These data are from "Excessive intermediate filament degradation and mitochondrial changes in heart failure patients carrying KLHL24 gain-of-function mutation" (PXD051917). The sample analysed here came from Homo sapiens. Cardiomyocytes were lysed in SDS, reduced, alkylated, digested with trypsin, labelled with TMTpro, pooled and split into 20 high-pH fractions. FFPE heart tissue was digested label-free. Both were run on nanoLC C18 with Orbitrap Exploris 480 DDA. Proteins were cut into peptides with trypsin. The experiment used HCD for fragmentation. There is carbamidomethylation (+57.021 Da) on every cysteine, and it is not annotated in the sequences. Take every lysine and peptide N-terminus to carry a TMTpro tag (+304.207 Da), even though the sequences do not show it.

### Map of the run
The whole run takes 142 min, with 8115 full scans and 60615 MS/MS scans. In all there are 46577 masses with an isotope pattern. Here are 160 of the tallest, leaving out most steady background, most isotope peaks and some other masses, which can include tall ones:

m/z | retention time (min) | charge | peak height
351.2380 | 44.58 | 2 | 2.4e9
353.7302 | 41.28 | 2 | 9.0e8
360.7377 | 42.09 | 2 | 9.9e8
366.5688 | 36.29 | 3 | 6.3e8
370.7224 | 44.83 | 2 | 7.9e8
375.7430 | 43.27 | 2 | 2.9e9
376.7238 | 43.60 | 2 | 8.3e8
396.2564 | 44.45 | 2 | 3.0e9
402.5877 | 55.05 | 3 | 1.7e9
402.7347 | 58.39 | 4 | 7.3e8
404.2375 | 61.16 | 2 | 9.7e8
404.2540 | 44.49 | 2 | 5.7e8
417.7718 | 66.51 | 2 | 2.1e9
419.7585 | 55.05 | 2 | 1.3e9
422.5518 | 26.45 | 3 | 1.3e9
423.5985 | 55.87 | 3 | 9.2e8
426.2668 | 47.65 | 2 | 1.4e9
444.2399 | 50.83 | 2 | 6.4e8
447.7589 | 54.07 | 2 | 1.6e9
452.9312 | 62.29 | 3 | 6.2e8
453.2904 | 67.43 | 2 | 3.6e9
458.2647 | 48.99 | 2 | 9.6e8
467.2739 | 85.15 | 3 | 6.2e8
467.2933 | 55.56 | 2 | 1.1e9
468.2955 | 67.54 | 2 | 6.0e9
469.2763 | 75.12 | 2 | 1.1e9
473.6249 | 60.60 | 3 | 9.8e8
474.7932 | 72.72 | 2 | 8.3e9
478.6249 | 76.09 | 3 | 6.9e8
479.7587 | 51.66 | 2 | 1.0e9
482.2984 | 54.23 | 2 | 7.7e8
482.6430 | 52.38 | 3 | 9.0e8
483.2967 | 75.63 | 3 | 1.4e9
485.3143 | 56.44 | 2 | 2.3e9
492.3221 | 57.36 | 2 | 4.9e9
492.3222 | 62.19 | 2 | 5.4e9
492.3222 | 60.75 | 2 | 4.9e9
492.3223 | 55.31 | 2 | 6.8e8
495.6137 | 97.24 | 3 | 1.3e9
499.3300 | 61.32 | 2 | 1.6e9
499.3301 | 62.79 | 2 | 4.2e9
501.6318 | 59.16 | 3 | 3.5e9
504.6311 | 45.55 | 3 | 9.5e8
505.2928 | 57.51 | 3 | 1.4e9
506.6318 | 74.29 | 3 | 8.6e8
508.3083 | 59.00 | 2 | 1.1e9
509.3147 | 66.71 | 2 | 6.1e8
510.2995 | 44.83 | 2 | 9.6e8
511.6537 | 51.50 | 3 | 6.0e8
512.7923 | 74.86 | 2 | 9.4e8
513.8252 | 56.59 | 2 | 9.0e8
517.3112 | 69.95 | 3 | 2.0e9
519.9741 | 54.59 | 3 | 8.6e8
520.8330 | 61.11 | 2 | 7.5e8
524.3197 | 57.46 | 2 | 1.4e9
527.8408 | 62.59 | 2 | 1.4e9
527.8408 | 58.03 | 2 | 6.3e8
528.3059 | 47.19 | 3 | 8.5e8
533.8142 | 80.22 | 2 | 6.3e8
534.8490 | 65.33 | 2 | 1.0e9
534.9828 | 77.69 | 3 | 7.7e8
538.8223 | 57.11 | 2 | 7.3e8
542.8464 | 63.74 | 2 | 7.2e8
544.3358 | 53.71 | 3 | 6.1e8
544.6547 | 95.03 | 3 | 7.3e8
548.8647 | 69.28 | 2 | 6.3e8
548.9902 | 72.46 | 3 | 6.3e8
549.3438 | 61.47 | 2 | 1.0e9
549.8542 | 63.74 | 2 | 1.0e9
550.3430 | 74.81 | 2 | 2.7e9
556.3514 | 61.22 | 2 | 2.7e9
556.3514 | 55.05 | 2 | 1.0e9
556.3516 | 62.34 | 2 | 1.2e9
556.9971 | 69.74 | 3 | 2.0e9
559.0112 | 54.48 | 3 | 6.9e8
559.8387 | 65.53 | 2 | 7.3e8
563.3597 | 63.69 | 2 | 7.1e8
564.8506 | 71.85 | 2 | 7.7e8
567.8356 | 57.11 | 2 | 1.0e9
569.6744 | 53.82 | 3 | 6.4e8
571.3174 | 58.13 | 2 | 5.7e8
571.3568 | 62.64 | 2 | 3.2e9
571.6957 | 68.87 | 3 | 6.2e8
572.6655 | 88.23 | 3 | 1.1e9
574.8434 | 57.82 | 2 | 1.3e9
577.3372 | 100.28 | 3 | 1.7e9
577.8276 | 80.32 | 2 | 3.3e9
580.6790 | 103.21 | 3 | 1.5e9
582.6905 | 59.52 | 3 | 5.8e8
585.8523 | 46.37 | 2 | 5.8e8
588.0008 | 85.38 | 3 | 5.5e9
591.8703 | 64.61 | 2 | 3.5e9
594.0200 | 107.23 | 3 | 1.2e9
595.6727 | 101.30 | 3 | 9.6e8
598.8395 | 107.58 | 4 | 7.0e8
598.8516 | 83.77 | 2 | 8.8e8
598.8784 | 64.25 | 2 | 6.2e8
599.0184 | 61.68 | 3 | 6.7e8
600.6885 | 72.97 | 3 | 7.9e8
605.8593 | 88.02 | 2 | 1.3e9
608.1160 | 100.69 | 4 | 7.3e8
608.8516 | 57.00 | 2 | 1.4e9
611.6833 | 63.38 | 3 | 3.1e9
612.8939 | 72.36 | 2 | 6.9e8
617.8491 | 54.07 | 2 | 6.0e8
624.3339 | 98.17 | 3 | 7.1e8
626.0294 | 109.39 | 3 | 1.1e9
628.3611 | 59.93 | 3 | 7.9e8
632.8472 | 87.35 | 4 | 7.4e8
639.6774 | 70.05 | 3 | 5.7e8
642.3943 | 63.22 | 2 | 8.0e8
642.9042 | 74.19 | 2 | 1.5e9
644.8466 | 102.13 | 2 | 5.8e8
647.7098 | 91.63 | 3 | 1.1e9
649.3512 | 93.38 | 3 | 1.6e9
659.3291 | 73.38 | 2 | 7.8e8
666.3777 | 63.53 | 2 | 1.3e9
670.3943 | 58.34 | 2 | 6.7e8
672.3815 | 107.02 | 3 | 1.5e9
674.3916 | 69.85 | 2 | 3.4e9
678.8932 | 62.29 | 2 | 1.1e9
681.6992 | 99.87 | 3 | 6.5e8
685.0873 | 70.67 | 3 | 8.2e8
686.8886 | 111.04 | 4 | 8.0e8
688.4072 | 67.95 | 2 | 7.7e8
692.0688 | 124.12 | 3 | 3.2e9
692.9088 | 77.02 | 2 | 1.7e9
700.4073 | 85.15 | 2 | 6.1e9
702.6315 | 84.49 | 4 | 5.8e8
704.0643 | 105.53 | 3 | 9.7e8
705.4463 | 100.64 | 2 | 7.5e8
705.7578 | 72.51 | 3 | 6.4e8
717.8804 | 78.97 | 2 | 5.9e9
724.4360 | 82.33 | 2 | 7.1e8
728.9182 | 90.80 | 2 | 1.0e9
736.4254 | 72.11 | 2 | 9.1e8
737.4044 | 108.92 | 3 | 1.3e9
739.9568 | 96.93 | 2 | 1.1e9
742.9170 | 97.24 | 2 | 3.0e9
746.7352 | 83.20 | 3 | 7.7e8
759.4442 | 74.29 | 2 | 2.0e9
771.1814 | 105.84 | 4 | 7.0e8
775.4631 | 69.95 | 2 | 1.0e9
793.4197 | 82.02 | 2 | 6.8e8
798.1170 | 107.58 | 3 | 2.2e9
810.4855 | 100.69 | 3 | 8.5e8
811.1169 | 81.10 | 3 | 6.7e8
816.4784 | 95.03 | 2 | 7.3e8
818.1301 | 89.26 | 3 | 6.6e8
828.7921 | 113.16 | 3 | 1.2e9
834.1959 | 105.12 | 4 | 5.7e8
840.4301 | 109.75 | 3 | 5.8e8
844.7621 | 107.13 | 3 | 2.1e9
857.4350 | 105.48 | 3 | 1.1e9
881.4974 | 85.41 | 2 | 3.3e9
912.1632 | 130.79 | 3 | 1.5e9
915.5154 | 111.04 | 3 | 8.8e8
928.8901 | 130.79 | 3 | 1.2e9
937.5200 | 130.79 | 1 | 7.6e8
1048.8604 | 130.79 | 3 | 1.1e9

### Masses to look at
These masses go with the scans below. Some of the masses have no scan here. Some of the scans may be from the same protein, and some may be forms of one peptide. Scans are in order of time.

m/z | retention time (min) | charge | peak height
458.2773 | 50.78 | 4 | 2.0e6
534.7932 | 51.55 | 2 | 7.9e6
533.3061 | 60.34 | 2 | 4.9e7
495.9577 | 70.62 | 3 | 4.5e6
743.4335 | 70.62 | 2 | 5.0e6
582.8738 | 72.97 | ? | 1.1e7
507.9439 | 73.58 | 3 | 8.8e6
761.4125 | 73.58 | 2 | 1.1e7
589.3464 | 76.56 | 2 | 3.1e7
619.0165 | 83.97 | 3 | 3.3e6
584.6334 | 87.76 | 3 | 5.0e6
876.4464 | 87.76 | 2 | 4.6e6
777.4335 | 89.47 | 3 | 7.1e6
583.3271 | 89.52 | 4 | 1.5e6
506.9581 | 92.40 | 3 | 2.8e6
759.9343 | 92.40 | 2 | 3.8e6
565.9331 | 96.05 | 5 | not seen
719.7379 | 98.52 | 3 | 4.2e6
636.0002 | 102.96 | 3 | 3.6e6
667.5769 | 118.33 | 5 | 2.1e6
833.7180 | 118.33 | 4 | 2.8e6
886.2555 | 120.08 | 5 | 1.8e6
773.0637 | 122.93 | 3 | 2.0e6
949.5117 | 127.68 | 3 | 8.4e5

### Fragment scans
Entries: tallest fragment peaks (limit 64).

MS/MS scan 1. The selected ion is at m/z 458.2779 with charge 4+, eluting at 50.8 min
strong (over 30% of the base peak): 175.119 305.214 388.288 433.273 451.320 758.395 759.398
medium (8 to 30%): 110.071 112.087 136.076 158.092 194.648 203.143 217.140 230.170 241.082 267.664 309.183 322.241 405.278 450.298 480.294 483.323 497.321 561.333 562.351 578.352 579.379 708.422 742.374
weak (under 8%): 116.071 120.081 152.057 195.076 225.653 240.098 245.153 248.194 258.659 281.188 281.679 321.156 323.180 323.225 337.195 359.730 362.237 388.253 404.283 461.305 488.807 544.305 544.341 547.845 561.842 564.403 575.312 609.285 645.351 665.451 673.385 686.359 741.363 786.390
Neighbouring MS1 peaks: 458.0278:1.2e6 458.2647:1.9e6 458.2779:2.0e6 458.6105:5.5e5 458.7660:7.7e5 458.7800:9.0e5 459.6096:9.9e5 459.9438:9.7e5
Labelled peaks: y1 +K at 451.320; y2 +Q at 579.379; y3 +E at 708.422; b1 +Q at 433.273; b2 +Q at 561.333; b3++ +K at 497.321; b4++ +E at 561.842; y2-NH3 at 562.351; y2-NH3++ at 281.679; b2-NH3 at 544.305; b3-NH3++ at 488.807; a1 at 405.278; cleaved tag at 305.214
Interpretation: QQKEEQK
Confidence in the match: 99%
Source protein: Arginine and glutamate-rich protein 1 (ARGLU1, Q9NWB6)

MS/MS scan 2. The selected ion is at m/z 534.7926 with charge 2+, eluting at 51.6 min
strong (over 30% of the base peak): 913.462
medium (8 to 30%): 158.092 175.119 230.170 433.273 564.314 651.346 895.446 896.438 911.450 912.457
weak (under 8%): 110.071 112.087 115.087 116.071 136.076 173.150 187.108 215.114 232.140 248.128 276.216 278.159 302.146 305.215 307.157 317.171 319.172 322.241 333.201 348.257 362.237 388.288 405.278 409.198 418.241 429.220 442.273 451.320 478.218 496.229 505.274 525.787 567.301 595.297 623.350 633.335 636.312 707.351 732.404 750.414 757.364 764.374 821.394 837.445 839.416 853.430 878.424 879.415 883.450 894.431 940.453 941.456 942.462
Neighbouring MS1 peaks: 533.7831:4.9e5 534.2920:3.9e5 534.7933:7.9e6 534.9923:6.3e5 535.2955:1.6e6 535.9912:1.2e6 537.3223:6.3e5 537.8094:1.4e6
Labelled peaks: y1 +R at 175.119; y2 +G at 232.140; y3 +S at 319.172; y4 +V at 418.241; y5 +S at 505.274; y6 +M at 636.312; y7 +A at 707.351; b1 +G at 362.237; b2 +A at 433.273; b3 +M at 564.314; b4 +S at 651.346; b5 +V at 750.414; b6 +S at 837.445; y1-NH3 at 158.092; y2-NH3 at 215.114; y3-NH3 at 302.146; b4-H2O at 633.335; b5-H2O at 732.404; a2 at 405.278; a4 at 623.350; parent-H2O++ at 525.787; Imm-R-NH3 at 112.087; cleaved tag at 305.215
Interpretation: GAMSVSGR
Confidence in the match: 99%
Source protein: Laminin subunit alpha-5 (LAMA5, O15230)

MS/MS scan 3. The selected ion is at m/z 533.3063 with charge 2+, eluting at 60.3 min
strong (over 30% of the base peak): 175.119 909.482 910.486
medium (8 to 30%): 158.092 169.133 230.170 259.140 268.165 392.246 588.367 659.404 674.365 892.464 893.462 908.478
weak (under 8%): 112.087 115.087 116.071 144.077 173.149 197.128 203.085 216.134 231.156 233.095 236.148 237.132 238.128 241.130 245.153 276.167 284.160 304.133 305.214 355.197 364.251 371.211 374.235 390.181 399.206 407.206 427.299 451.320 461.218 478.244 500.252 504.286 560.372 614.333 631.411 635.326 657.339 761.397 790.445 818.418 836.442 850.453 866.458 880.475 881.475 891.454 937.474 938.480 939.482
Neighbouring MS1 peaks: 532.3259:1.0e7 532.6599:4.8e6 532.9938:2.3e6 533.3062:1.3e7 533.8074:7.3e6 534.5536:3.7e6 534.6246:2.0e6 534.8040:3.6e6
Labelled peaks: y1 +R at 175.119; y2 +T at 276.167; y3 +M at 407.206; y4 +A at 478.244; y6 +PV at 674.365; b1 +S at 392.246; b3 +PV at 588.367; b4 +A at 659.404; b5 +M at 790.445; y1-NH3 at 158.092; y2-NH3 at 259.140; y3-NH3 at 390.181; y4-NH3 at 461.218; y6-NH3 at 657.339; a1 at 364.251; a3 at 560.372; a4 at 631.411; internal PVA at 268.165; internal AMT at 304.133; internal PVAM at 399.206; internal PVAMT at 500.252; Imm-R-NH3 at 112.087; cleaved tag at 305.214
Interpretation: SPVAMTR
Confidence in the match: 99%
Source protein: Laminin subunit alpha-5 (LAMA5, O15230)

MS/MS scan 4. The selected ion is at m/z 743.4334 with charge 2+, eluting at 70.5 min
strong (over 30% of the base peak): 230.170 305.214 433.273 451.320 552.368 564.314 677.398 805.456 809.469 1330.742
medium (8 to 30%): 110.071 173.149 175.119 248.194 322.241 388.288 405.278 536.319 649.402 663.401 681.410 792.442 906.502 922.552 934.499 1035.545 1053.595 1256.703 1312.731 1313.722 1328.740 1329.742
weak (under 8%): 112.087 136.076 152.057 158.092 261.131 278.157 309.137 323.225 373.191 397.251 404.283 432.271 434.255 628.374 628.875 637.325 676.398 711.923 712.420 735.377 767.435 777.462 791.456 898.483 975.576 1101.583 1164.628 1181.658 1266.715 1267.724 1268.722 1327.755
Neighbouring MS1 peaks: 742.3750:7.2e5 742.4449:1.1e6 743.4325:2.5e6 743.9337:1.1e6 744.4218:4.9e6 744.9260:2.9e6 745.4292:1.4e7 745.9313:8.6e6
Labelled peaks: y1 +K at 451.320; y2 +T at 552.368; y3 +E at 681.410; y4 +Q at 809.469; y5 +I at 922.552; y6 +M at 1053.595; b1 +Q at 433.273; b2 +M at 564.314; b3 +I at 677.398; b4 +Q at 805.456; b5 +E at 934.499; b6 +T at 1035.545; y3-H2O at 663.401; y4-H2O at 791.456; y4-NH3 at 792.442; a1 at 405.278; a2 at 536.319; a3 at 649.402; a4 at 777.462; a5 at 906.502; internal MIQ at 373.191; cleaved tag at 305.214
Interpretation: QMIQETK
Confidence in the match: 99%
Source protein: Laminin subunit alpha-5 (LAMA5, O15230)

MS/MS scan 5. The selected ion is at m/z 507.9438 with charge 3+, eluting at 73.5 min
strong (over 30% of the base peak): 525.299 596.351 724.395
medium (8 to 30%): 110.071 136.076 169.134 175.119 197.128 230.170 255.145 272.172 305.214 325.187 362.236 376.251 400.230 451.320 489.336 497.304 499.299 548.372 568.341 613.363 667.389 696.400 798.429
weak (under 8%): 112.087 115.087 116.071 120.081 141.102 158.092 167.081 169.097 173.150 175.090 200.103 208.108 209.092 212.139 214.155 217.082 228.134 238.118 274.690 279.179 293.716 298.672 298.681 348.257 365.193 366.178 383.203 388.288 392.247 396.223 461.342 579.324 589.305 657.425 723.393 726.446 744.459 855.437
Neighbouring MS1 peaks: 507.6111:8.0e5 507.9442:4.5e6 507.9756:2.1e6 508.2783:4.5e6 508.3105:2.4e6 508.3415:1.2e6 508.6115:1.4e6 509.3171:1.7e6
Labelled peaks: y1 +R at 175.119; y2 +P at 272.172; y3 +Q at 400.230; y4 +V at 499.299; y5 +P at 596.351; y5++ at 298.681; y6 +A at 667.389; y7 +M at 798.429; b1 +G at 362.236; b2 +Y at 525.299; b4 +AQ at 724.395; b5 +M at 855.437; y1-NH3 at 158.092; y2-NH3 at 255.145; y3-NH3 at 383.203; y5-NH3 at 579.324; a2 at 497.304; a3 at 568.341; a4 at 696.400; internal AP-CO at 141.102; internal AP at 169.097; internal PV-CO at 169.134; internal PV at 197.128; internal AQ at 200.103; internal VQ at 228.134; internal PVQ at 325.187; internal APVQ at 396.223; Imm-R-NH3 at 112.087; Imm-Y at 136.076; cleaved tag at 305.214
Interpretation: GYAQMAPVQPR
Confidence in the match: 99%
Source protein: Laminin subunit alpha-5 (LAMA5, O15230)

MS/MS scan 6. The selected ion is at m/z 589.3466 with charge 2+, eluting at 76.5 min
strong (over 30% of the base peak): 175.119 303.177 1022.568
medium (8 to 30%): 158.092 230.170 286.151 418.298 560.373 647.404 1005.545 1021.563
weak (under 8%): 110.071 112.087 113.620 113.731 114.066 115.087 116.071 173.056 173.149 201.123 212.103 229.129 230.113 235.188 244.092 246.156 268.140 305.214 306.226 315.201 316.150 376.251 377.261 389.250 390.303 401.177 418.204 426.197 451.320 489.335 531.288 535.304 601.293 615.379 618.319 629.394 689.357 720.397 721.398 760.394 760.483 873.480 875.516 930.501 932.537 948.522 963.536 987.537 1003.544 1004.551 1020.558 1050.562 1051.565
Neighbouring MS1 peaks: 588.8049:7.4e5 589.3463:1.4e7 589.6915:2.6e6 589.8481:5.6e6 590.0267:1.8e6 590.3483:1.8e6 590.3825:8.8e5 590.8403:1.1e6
Labelled peaks: y1 +R at 175.119; y2 +A at 246.156; y3 +G at 303.177; y4 +D at 418.204; y5 +L at 531.288; y6 +S at 618.319; y7 +A at 689.357; y8 +A at 760.394; b1 +L at 418.298; b2 +A at 489.335; b3 +A at 560.373; b4 +S at 647.404; b5 +L at 760.483; b6 +D at 875.516; b7 +G at 932.537; y1-NH3 at 158.092; y2-NH3 at 229.129; y3-NH3 at 286.151; y4-NH3 at 401.177; y6-NH3 at 601.293; b4-H2O at 629.394; a1 at 390.303; internal DG at 173.056; internal SL at 201.123; internal AAS-H2O at 212.103; internal AAS at 230.113; internal DGA at 244.092; internal SLD at 316.150; Imm-R-NH3 at 112.087; cleaved tag at 305.214
Interpretation: LAASLDGAR
Confidence in the match: 99%
Source protein: Laminin subunit alpha-5 (LAMA5, O15230)

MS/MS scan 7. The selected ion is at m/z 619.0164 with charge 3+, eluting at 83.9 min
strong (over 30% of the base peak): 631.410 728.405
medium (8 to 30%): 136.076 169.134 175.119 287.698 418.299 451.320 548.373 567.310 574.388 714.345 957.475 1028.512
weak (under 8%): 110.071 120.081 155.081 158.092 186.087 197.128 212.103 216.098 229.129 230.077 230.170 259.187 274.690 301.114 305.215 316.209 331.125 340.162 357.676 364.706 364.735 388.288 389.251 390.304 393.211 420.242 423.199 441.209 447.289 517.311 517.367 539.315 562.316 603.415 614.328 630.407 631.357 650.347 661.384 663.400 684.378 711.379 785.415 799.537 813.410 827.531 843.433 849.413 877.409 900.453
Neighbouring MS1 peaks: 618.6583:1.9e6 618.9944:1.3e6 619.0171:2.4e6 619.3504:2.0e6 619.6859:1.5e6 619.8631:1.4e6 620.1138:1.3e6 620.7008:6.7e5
Labelled peaks: y1 +R at 175.119; y3 +TI at 389.251; y4 +Q at 517.311; y5 +N at 631.357; y6 +P at 728.405; y6++ at 364.706; y7 +D at 843.433; y8 +G at 900.453; y9 +G at 957.475; y10 +A at 1028.512; b1 +L at 418.299; b2 +V at 517.367; b3 +G at 574.388; b4 +G at 631.410; b6 +PV at 827.531; y1-NH3 at 158.092; y5-NH3 at 614.328; y6-NH3 at 711.379; a1 at 390.304; a4 at 603.415; a6 at 799.537; internal GP at 155.081; internal PV-CO at 169.134; internal AGG at 186.087; internal PV at 197.128; internal PN at 212.103; internal GGD at 230.077; internal AGGD at 301.114; internal PNQ at 340.162; internal PNQT at 441.209; cleaved tag at 305.215
Interpretation: LVGGPVAGGDPNQTIR
Confidence in the match: 99%
Source protein: Laminin subunit alpha-5 (LAMA5, O15230)

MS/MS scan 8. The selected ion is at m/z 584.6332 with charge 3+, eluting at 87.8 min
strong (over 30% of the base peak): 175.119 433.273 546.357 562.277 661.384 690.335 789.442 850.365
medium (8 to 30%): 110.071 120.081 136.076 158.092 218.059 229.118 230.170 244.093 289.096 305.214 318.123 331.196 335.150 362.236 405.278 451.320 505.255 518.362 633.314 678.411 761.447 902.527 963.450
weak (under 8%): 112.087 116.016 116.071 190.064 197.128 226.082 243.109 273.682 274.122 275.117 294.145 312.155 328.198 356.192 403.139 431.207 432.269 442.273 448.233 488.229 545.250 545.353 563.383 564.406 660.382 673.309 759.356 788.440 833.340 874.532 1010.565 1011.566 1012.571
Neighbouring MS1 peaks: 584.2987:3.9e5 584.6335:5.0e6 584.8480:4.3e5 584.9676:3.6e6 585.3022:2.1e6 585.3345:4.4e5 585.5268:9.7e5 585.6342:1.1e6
Labelled peaks: y1 +R at 175.119; y2 +C at 335.150; y3 +L at 448.233; y4 +G at 505.255; y5 +G at 562.277; y6 +A at 633.314; y7 +G at 690.335; y8 +C at 850.365; y9 +L at 963.450; b1 +G at 362.236; b2 +A at 433.273; b3 +L at 546.357; b4 +D at 661.384; b5 +Q at 789.442; b6 +L at 902.527; y1-NH3 at 158.092; y2-NH3 at 318.123; y3-NH3 at 431.207; y4-NH3 at 488.229; y5-NH3 at 545.250; y7-NH3 at 673.309; y8-NH3 at 833.340; a2 at 405.278; a3 at 518.362; a5 at 761.447; a6 at 874.532; internal CG-CO at 190.064; internal CG at 218.059; internal LD at 229.118; internal GAGG at 243.109; internal DQ at 244.093; internal LC at 274.122; internal CGA at 289.096; Imm-R-NH3 at 112.087; cleaved tag at 305.214
Interpretation: GALDQLCGAGGLCR
Confidence in the match: 99%
Source protein: Laminin subunit alpha-5 (LAMA5, O15230)

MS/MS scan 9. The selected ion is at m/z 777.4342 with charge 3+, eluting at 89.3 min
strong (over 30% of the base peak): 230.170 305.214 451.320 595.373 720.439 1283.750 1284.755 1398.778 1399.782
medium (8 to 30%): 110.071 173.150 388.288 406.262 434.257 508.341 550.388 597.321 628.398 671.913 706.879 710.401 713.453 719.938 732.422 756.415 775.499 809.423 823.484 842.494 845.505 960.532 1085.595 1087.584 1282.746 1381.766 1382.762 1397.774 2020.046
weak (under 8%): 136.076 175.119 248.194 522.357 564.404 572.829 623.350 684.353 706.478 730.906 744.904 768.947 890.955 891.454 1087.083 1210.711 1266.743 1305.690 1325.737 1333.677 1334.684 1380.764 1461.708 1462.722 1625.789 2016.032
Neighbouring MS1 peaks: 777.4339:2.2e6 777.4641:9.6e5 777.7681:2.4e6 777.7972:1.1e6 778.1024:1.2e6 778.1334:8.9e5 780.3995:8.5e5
Labelled peaks: y1 +K at 451.320; y2 +V at 550.388; y3 +Y at 713.453; y4 +E at 842.494; y6 +GW at 1085.595; b1 +E at 434.257; b2 +Y at 597.321; b3 +S at 684.353; b5++ +KE at 623.350; b7++ +GW at 744.904; b8++ +E at 809.423; b9++ +Y at 890.955; a1 at 406.262; Imm-Y at 136.076; cleaved tag at 305.214; b9++ M+1 at 891.454
Interpretation: EYSKEGWEYVK
Confidence in the match: 99%
Source protein: MICOS complex subunit MIC13 (MICOS13, Q5XKP0)

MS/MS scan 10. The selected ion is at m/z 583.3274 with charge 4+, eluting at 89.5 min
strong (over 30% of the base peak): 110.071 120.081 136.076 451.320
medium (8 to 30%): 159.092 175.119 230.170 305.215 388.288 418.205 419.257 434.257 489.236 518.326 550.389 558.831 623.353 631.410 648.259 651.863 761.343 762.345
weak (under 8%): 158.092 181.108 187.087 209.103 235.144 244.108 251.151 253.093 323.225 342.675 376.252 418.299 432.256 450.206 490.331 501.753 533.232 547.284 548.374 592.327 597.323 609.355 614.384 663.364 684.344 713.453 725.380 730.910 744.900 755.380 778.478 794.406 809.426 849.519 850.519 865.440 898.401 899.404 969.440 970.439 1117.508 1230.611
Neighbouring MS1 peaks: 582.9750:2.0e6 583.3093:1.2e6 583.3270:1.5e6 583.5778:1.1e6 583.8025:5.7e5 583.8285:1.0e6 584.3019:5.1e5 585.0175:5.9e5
Same neutral mass as scan 9, in a different charge state and at about the same time. The peaks in common include that scan's b1, b2, b5++, b7++, b8++, y1, y2 and y3.
Labelled peaks: y1 +K at 451.320; y2 +V at 550.389; y3 +Y at 713.453; b1 +E at 434.257; b2 +Y at 597.323; b4++ +SK at 558.831; b5++ +E at 623.353; b6++ +G at 651.863; b7++ +W at 744.900; b8++ +E at 809.426; Imm-Y at 136.076; Imm-W at 159.092; cleaved tag at 305.215
Interpretation: EYSKEGWEYVK
Confidence in the match: 99%
Source protein: MICOS complex subunit MIC13 (MICOS13, Q5XKP0)
Probable co-eluting peptide: NVLFAHLDDNER (3+, m/z 582.98): y1 at 175.119; y3 at 418.205; b2 at 518.326; y4 at 533.232; b3 at 631.410; y5 at 648.259; y6 at 761.343; b4 at 778.478; b5 at 849.519; y7 at 898.401; y8 at 969.440

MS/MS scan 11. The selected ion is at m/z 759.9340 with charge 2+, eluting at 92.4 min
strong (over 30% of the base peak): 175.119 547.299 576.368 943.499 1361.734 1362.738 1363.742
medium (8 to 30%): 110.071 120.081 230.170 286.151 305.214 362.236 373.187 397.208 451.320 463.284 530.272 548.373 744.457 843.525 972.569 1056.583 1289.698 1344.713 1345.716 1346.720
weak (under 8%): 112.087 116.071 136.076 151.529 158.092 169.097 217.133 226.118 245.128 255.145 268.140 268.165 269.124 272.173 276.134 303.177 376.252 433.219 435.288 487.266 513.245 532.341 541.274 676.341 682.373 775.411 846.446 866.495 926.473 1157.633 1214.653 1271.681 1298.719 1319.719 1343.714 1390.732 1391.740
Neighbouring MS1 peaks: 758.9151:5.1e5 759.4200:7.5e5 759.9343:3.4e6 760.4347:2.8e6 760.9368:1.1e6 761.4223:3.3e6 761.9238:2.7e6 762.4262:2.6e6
Labelled peaks: y1 +R at 175.119; y2 +Q at 303.177; y4 +PF at 547.299; y5 +E at 676.341; y6 +V at 775.411; y7 +A at 846.446; y8 +P at 943.499; y9 +L at 1056.583; y10 +T at 1157.633; b1 +G at 362.236; b2 +T at 463.284; b3 +L at 576.368; b5 +PA at 744.457; b6 +V at 843.525; b7 +E at 972.569; y1-NH3 at 158.092; y2-NH3 at 286.151; y3-NH3 at 433.219; y4-NH3 at 530.272; y8-NH3 at 926.473; a2 at 435.288; a3 at 548.373; internal PA at 169.097; internal PF-CO at 217.133; internal PF at 245.128; internal PAV at 268.165; internal FQ at 276.134; internal PFQ at 373.187; internal PAVE at 397.208; Imm-R-NH3 at 112.087; Imm-F at 120.081; cleaved tag at 305.214
Interpretation: GTLPAVEPFQR
Confidence in the match: 99%
Source protein: DNA-directed RNA polymerases I and III subunit RPAC2 (POLR1D, P0DPB6)

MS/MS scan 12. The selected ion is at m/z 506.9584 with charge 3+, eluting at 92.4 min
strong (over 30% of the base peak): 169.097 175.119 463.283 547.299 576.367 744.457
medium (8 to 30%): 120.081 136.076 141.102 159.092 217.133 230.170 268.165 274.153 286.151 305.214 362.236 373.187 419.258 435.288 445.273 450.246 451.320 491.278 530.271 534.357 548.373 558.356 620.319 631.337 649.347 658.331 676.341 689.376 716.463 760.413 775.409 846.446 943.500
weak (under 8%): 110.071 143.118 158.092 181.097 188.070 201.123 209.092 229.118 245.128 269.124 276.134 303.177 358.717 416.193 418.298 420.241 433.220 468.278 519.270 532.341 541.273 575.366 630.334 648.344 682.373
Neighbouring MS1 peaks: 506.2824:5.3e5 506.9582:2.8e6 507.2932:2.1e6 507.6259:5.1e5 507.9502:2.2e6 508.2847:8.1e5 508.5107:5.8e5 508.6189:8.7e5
The same neutral mass as scan 11, in a different charge state and at about the same time. Shared peaks include that scan's b5, y1, y2, y4, y5, y6, y7 and y8.
Labelled peaks: y1 +R at 175.119; y2 +Q at 303.177; y3 +F at 450.246; y4 +P at 547.299; y4++ at 274.153; y5 +E at 676.341; y6 +V at 775.409; y7 +A at 846.446; y8 +P at 943.500; b1 +G at 362.236; b2 +T at 463.283; b3 +L at 576.367; b5 +PA at 744.457; y1-NH3 at 158.092; y2-NH3 at 286.151; y3-NH3 at 433.220; y4-NH3 at 530.271; y5-H2O at 658.331; b2-H2O at 445.273; b3-H2O at 558.356; a2 at 435.288; a3 at 548.373; a5 at 716.463; internal PA-CO at 141.102; internal PA at 169.097; internal VE-CO at 201.123; internal PF-CO at 217.133; internal VE at 229.118; internal PF at 245.128; internal PAV at 268.165; internal FQ at 276.134; internal PFQ at 373.187; Imm-F at 120.081; cleaved tag at 305.214
Interpretation: GTLPAVEPFQR
Confidence in the match: 99%
Source protein: DNA-directed RNA polymerases I and III subunit RPAC2 (POLR1D, P0DPB6)

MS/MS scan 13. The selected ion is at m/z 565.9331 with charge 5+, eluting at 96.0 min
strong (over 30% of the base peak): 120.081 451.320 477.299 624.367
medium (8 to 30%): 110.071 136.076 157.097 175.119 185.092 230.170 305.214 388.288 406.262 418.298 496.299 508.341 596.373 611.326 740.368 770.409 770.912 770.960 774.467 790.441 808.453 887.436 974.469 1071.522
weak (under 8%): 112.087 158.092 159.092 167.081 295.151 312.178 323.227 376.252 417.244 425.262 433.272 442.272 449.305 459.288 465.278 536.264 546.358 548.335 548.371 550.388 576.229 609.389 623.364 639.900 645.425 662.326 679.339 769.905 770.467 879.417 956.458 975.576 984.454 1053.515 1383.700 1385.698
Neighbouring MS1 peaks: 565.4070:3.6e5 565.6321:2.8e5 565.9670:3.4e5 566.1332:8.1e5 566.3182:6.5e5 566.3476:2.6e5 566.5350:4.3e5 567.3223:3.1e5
Labelled peaks: y1 +K at 451.320; y2 +V at 550.388; b1 +A at 376.252; b4 +MGD at 679.339; b6 +AE at 879.417; Imm-R-NH3 at 112.087; cleaved tag at 305.214
Interpretation: AMGDAEIKDGERLPLAVK
Confidence in the match: 90%
Source protein: Coatomer subunit beta' (COPB2, P35606)
Probable co-eluting peptide: LAGVELAETGK (3+, m/z 566.01): y2 at 508.341; b3 at 546.358; y3 at 609.389; b4 at 645.425; b5 at 774.467

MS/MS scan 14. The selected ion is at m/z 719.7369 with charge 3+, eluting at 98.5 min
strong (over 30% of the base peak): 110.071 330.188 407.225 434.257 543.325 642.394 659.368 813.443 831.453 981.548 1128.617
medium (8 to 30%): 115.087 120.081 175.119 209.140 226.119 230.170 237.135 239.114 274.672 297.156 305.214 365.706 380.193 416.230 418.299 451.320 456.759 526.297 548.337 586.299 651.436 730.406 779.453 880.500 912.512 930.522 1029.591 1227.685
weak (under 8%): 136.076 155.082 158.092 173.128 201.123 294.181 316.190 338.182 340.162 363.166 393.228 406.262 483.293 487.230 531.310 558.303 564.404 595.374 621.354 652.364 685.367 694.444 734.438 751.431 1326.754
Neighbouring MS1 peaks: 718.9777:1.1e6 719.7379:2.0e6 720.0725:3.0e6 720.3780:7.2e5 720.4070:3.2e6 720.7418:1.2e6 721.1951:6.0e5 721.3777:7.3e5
Labelled peaks: y1 +R at 175.119; y5 at 543.325; y6 +V at 642.394; y7 +H at 779.453; y8 +T at 880.500; y9 +T at 981.548; y10 +F at 1128.617; y11 +V at 1227.685; y12 +V at 1326.754; b1 +E at 434.257; b2 +P at 531.310; b3 +Q at 659.368; b4 +A at 730.406; b5 +T at 831.453; b6 +V at 930.522; b7 +V at 1029.591; y1-NH3 at 158.092; y5-NH3 at 526.297; b5-H2O at 813.443; b6-H2O at 912.512; a1 at 406.262; internal TV-CO at 173.128; internal TV at 201.123; internal HV-CO at 209.140; internal PQ at 226.119; internal HV at 237.135; internal TH at 239.114; internal PQA at 297.156; internal THV at 338.182; internal TTH at 340.162; internal FTTH at 487.230; Imm-H at 110.071; Imm-F at 120.081; cleaved tag at 305.214
Interpretation: EPQATVVFTTHVPTLGR
Confidence in the match: 99%
Source protein: Laminin subunit alpha-5 (LAMA5, O15230)

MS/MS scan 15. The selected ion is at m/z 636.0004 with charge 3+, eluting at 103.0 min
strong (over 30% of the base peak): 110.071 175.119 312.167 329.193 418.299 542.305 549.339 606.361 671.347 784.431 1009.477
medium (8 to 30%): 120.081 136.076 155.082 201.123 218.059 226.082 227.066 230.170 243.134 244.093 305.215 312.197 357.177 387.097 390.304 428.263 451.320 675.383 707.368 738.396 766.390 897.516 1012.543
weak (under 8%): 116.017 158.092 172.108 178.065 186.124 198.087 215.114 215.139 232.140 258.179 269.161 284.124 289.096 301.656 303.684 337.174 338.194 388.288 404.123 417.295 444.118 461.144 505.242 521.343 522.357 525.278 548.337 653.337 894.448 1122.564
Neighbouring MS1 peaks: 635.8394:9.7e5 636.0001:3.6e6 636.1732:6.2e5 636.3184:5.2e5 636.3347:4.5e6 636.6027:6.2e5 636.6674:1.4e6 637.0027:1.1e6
Labelled peaks: y1 +R at 175.119; y2 +G at 232.140; y3 +P at 329.193; y4 +V at 428.263; y5 +N at 542.305; y6 +E at 671.347; y7 +L at 784.431; y8 +I at 897.516; y9 +D at 1012.543; b1 +L at 418.299; b2 +M at 549.339; b3 +G at 606.361; b4 +C at 766.390; b5 +Q at 894.448; b6 +D at 1009.477; b7 +I at 1122.564; y1-NH3 at 158.092; y2-NH3 at 215.114; y3-NH3 at 312.167; y5-NH3 at 525.278; y6-H2O at 653.337; a1 at 390.304; a2 at 521.343; a4 at 738.396; internal PG at 155.082; internal LE-CO at 215.139; internal GC at 218.059; internal LE at 243.134; internal QD at 244.093; internal CQ at 289.096; internal QDI at 357.177; internal CQD at 404.123; internal GCQD at 461.144; cleaved tag at 305.215
Interpretation: LMGCQDILENVPGR
Confidence in the match: 99%
Source protein: Serine/threonine-protein kinase N2 (PKN2, Q16513)

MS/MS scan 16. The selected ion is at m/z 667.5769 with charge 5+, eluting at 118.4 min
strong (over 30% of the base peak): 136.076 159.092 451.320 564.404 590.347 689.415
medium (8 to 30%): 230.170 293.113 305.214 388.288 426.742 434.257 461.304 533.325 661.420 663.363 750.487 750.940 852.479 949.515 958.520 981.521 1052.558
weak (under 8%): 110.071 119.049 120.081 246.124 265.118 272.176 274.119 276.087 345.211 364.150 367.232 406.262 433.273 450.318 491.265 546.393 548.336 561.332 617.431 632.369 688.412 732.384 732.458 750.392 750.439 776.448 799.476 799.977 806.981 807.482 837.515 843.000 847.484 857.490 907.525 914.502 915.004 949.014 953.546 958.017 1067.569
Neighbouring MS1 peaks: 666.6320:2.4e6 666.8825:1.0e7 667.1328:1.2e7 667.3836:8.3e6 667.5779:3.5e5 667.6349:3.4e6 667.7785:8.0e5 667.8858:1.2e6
Labelled peaks: y1 +K at 451.320; y2 +L at 564.404; b1 +Q at 433.273; b2 +Q at 561.332; b3 +A at 632.369; y2-H2O at 546.393; y4-H2O at 732.458; Imm-H at 110.071; Imm-F at 120.081; cleaved tag at 305.214
Interpretation: QQALTVSTDPEHRFELALQLGELK picked at isotope +2
Confidence in the match: 75%
Source protein: Coatomer subunit beta' (COPB2, P35606), if the peptide is right

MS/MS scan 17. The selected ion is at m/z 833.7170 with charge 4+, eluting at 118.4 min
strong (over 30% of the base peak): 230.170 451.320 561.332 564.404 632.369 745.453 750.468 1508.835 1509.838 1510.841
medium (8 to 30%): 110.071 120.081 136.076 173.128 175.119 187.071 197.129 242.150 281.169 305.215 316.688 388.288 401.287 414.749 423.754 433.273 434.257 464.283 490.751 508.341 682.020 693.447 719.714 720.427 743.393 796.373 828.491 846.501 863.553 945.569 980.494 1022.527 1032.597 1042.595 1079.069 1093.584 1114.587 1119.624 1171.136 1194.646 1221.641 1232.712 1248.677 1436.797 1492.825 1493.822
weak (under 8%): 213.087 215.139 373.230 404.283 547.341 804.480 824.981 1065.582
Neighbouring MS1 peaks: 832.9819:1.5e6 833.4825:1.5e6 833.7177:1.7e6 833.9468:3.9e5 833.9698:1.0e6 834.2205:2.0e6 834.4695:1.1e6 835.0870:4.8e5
Labelled peaks: y1 +K at 451.320; y2 +L at 564.404; y3 +E at 693.447; y4 +G at 750.468; y5 +L at 863.553; y15++ at 1042.595; b1 +Q at 433.273; b2 +Q at 561.332; b3 +A at 632.369; b4 +L at 745.453; b5 +T at 846.501; b6 +V at 945.569; b7 +S at 1032.597; b9 +TD at 1248.677; b15++ at 1022.527; b15+++ at 682.020; b16++ +L at 1079.069; b16+++ at 719.714; b17++ +A at 1114.587; b17+++ at 743.393; b18++ +L at 1171.136; b5-H2O at 828.491; internal GE at 187.071; internal LT-H2O at 197.129; internal DP at 213.087; internal LT at 215.139; internal LQ at 242.150; internal PEHRFE at 796.373; Imm-H at 110.071; Imm-F at 120.081; cleaved tag at 305.215
Interpretation: QQALTVSTDPEHRFELALQLGELK
Confidence in the match: 99%
Source protein: Coatomer subunit beta' (COPB2, P35606)

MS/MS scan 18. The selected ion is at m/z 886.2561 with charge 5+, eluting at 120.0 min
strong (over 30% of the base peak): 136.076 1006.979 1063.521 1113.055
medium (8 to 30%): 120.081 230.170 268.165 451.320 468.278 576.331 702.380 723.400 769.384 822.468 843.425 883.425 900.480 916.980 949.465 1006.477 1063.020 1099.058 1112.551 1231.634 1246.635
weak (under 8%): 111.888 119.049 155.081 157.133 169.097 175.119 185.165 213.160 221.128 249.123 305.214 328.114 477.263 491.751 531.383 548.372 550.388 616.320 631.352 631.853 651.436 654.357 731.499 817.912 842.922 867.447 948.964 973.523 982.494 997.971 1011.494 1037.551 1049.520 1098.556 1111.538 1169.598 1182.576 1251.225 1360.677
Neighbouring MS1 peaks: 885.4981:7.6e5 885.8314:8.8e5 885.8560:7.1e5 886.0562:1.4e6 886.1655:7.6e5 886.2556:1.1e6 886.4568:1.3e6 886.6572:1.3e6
Labelled peaks: y1 +R at 175.119; y6 at 702.380; y8 +PT at 900.480; y11 +PAY at 1231.634; y11++ at 616.320; y12 +E at 1360.677; b2 +GD at 477.263; b3 +V at 576.331; b4 +F at 723.400; b5 +V at 822.468; b12++ at 817.912; b13++ +V at 867.447; b14++ +V at 916.980; b15++ +L at 973.523; b16++ +Q at 1037.551; Imm-F at 120.081; Imm-Y at 136.076; cleaved tag at 305.214
Interpretation: GDVFVPMESRPDVVLQGNQMSITFLEPAYPTPGHVHR picked at isotope +2
Confidence in the match: 90%
Source protein: Laminin subunit alpha-5 (LAMA5, O15230)

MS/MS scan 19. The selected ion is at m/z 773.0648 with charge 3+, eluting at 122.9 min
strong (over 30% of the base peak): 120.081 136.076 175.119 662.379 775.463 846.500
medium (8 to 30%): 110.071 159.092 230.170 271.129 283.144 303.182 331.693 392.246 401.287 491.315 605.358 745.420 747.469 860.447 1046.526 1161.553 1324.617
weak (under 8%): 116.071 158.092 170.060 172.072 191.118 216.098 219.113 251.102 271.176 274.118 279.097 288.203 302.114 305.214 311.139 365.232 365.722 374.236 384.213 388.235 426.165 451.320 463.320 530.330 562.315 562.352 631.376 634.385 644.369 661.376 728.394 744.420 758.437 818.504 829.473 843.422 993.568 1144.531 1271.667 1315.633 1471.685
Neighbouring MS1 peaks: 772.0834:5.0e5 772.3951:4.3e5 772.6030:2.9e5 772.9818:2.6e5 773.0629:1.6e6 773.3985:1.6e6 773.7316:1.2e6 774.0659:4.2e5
Labelled peaks: y1 +R at 175.119; y2 +I at 288.203; y3 +L at 401.287; y4 +E at 530.330; y5 +T at 631.376; y6 +N at 745.420; y7 +D at 860.447; y8 +W at 1046.526; y9 +D at 1161.553; y10 +Y at 1324.617; y11 +F at 1471.685; b1 +S at 392.246; b2 +V at 491.315; b3 +N at 605.358; b4 +G at 662.379; b5 +L at 775.463; b6 +A at 846.500; b7 +F at 993.568; b9 +YD at 1271.667; y1-NH3 at 158.092; y2-NH3 at 271.176; y6-NH3 at 728.394; y7-NH3 at 843.422; y9-NH3 at 1144.531; b4-H2O at 644.369; b5-NH3 at 758.437; b6-NH3 at 829.473; a2 at 463.320; a4 at 634.385; a5 at 747.469; a6 at 818.504; internal NG at 172.072; internal AF-CO at 191.118; internal NT at 216.098; internal AF at 219.113; internal YD-CO at 251.102; internal DW-CO at 274.118; internal YD at 279.097; internal FY-CO at 283.144; internal DW at 302.114; internal FY at 311.139; internal FYD at 426.165; Imm-F at 120.081; Imm-Y at 136.076; Imm-W at 159.092; cleaved tag at 305.214
Interpretation: SVNGLAFYDWDNTELIR
Confidence in the match: 99%
Source protein: Coatomer subunit beta' (COPB2, P35606)

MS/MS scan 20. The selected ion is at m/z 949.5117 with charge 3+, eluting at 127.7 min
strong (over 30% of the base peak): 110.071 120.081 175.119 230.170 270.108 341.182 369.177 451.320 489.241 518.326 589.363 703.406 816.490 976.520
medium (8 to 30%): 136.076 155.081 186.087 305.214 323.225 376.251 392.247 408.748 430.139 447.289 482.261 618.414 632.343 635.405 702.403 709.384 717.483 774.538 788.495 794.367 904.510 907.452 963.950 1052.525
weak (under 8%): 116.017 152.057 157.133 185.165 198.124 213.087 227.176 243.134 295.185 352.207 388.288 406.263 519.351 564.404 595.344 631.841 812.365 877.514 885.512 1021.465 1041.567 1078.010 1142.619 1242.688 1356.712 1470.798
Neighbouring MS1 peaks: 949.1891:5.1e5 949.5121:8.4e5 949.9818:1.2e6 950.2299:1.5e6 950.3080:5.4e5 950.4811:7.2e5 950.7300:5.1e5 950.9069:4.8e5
Labelled peaks: y1 +R at 175.119; y8 at 904.510; y9 +H at 1041.567; y10 +T at 1142.619; y12 +DV at 1356.712; b1 +T at 406.263; b2 +L at 519.351; b3 +V at 618.414; b4 +V at 717.483; b5 +C at 877.514; Imm-H at 110.071; cleaved tag at 305.214
Interpretation: TLVVCEGQALLDVTHSELTVTVR picked at isotope +2
Confidence in the match: 55%
Alternative assignments: TLVVCEGQ[Deamidated]ALLDVTHSELTVTVR picked at isotope +1 - 35%
Source protein: Laminin subunit alpha-5 (LAMA5, O15230)

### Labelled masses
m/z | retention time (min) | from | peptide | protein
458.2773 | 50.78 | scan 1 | QQKEEQK | ARGLU1
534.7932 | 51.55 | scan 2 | GAMSVSGR | LAMA5
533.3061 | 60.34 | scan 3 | SPVAMTR | LAMA5
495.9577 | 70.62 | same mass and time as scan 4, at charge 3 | QMIQETK | LAMA5
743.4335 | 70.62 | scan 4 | QMIQETK | LAMA5
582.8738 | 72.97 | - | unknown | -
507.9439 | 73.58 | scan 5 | GYAQMAPVQPR | LAMA5
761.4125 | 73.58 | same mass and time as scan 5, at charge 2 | GYAQMAPVQPR | LAMA5
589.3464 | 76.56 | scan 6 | LAASLDGAR | LAMA5
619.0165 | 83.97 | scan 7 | LVGGPVAGGDPNQTIR | LAMA5
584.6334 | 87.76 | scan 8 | GALDQLCGAGGLCR | LAMA5
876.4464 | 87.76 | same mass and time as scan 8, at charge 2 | GALDQLCGAGGLCR | LAMA5
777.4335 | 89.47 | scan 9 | EYSKEGWEYVK | MICOS13
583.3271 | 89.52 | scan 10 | EYSKEGWEYVK | MICOS13
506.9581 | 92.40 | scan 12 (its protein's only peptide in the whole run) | GTLPAVEPFQR | POLR1D (rests on one peptide)
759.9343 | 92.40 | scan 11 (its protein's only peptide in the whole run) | GTLPAVEPFQR | POLR1D (rests on one peptide)
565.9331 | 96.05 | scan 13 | AMGDAEIKDGERLPLAVK | COPB2
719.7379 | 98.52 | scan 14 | EPQATVVFTTHVPTLGR | LAMA5
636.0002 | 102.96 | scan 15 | LMGCQDILENVPGR | PKN2
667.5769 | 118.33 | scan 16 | QQALTVSTDPEHRFELALQLGELK picked at isotope +2 (uncertain) | COPB2, if the peptide is right
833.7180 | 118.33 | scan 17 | QQALTVSTDPEHRFELALQLGELK | COPB2
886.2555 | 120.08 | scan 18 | GDVFVPMESRPDVVLQGNQMSITFLEPAYPTPGHVHR picked at isotope +2 | LAMA5
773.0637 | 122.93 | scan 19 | SVNGLAFYDWDNTELIR | COPB2
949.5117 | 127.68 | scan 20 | TLVVCEGQALLDVTHSELTVTVR picked at isotope +2 (uncertain) | LAMA5

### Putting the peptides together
- Scans 2, 3, 4, 5, 6, 7, 8, 14, 18 and 20: 10 peptides of Laminin subunit alpha-5 (LAMA5, O15230). These scans cover residues 84-99, 638-651, 905-915, 938-945, 1282-1298, 1342-1364, 1723-1759, 2457-2465, 2849-2855 and 3673-3679 of its 3695 residues.
- Scans 13, 17 and 19: 3 peptides of Coatomer subunit beta' (COPB2, P35606). These scans cover residues 329-346, 443-459 and 632-655 of its 906 residues. Scan 16 may belong here too.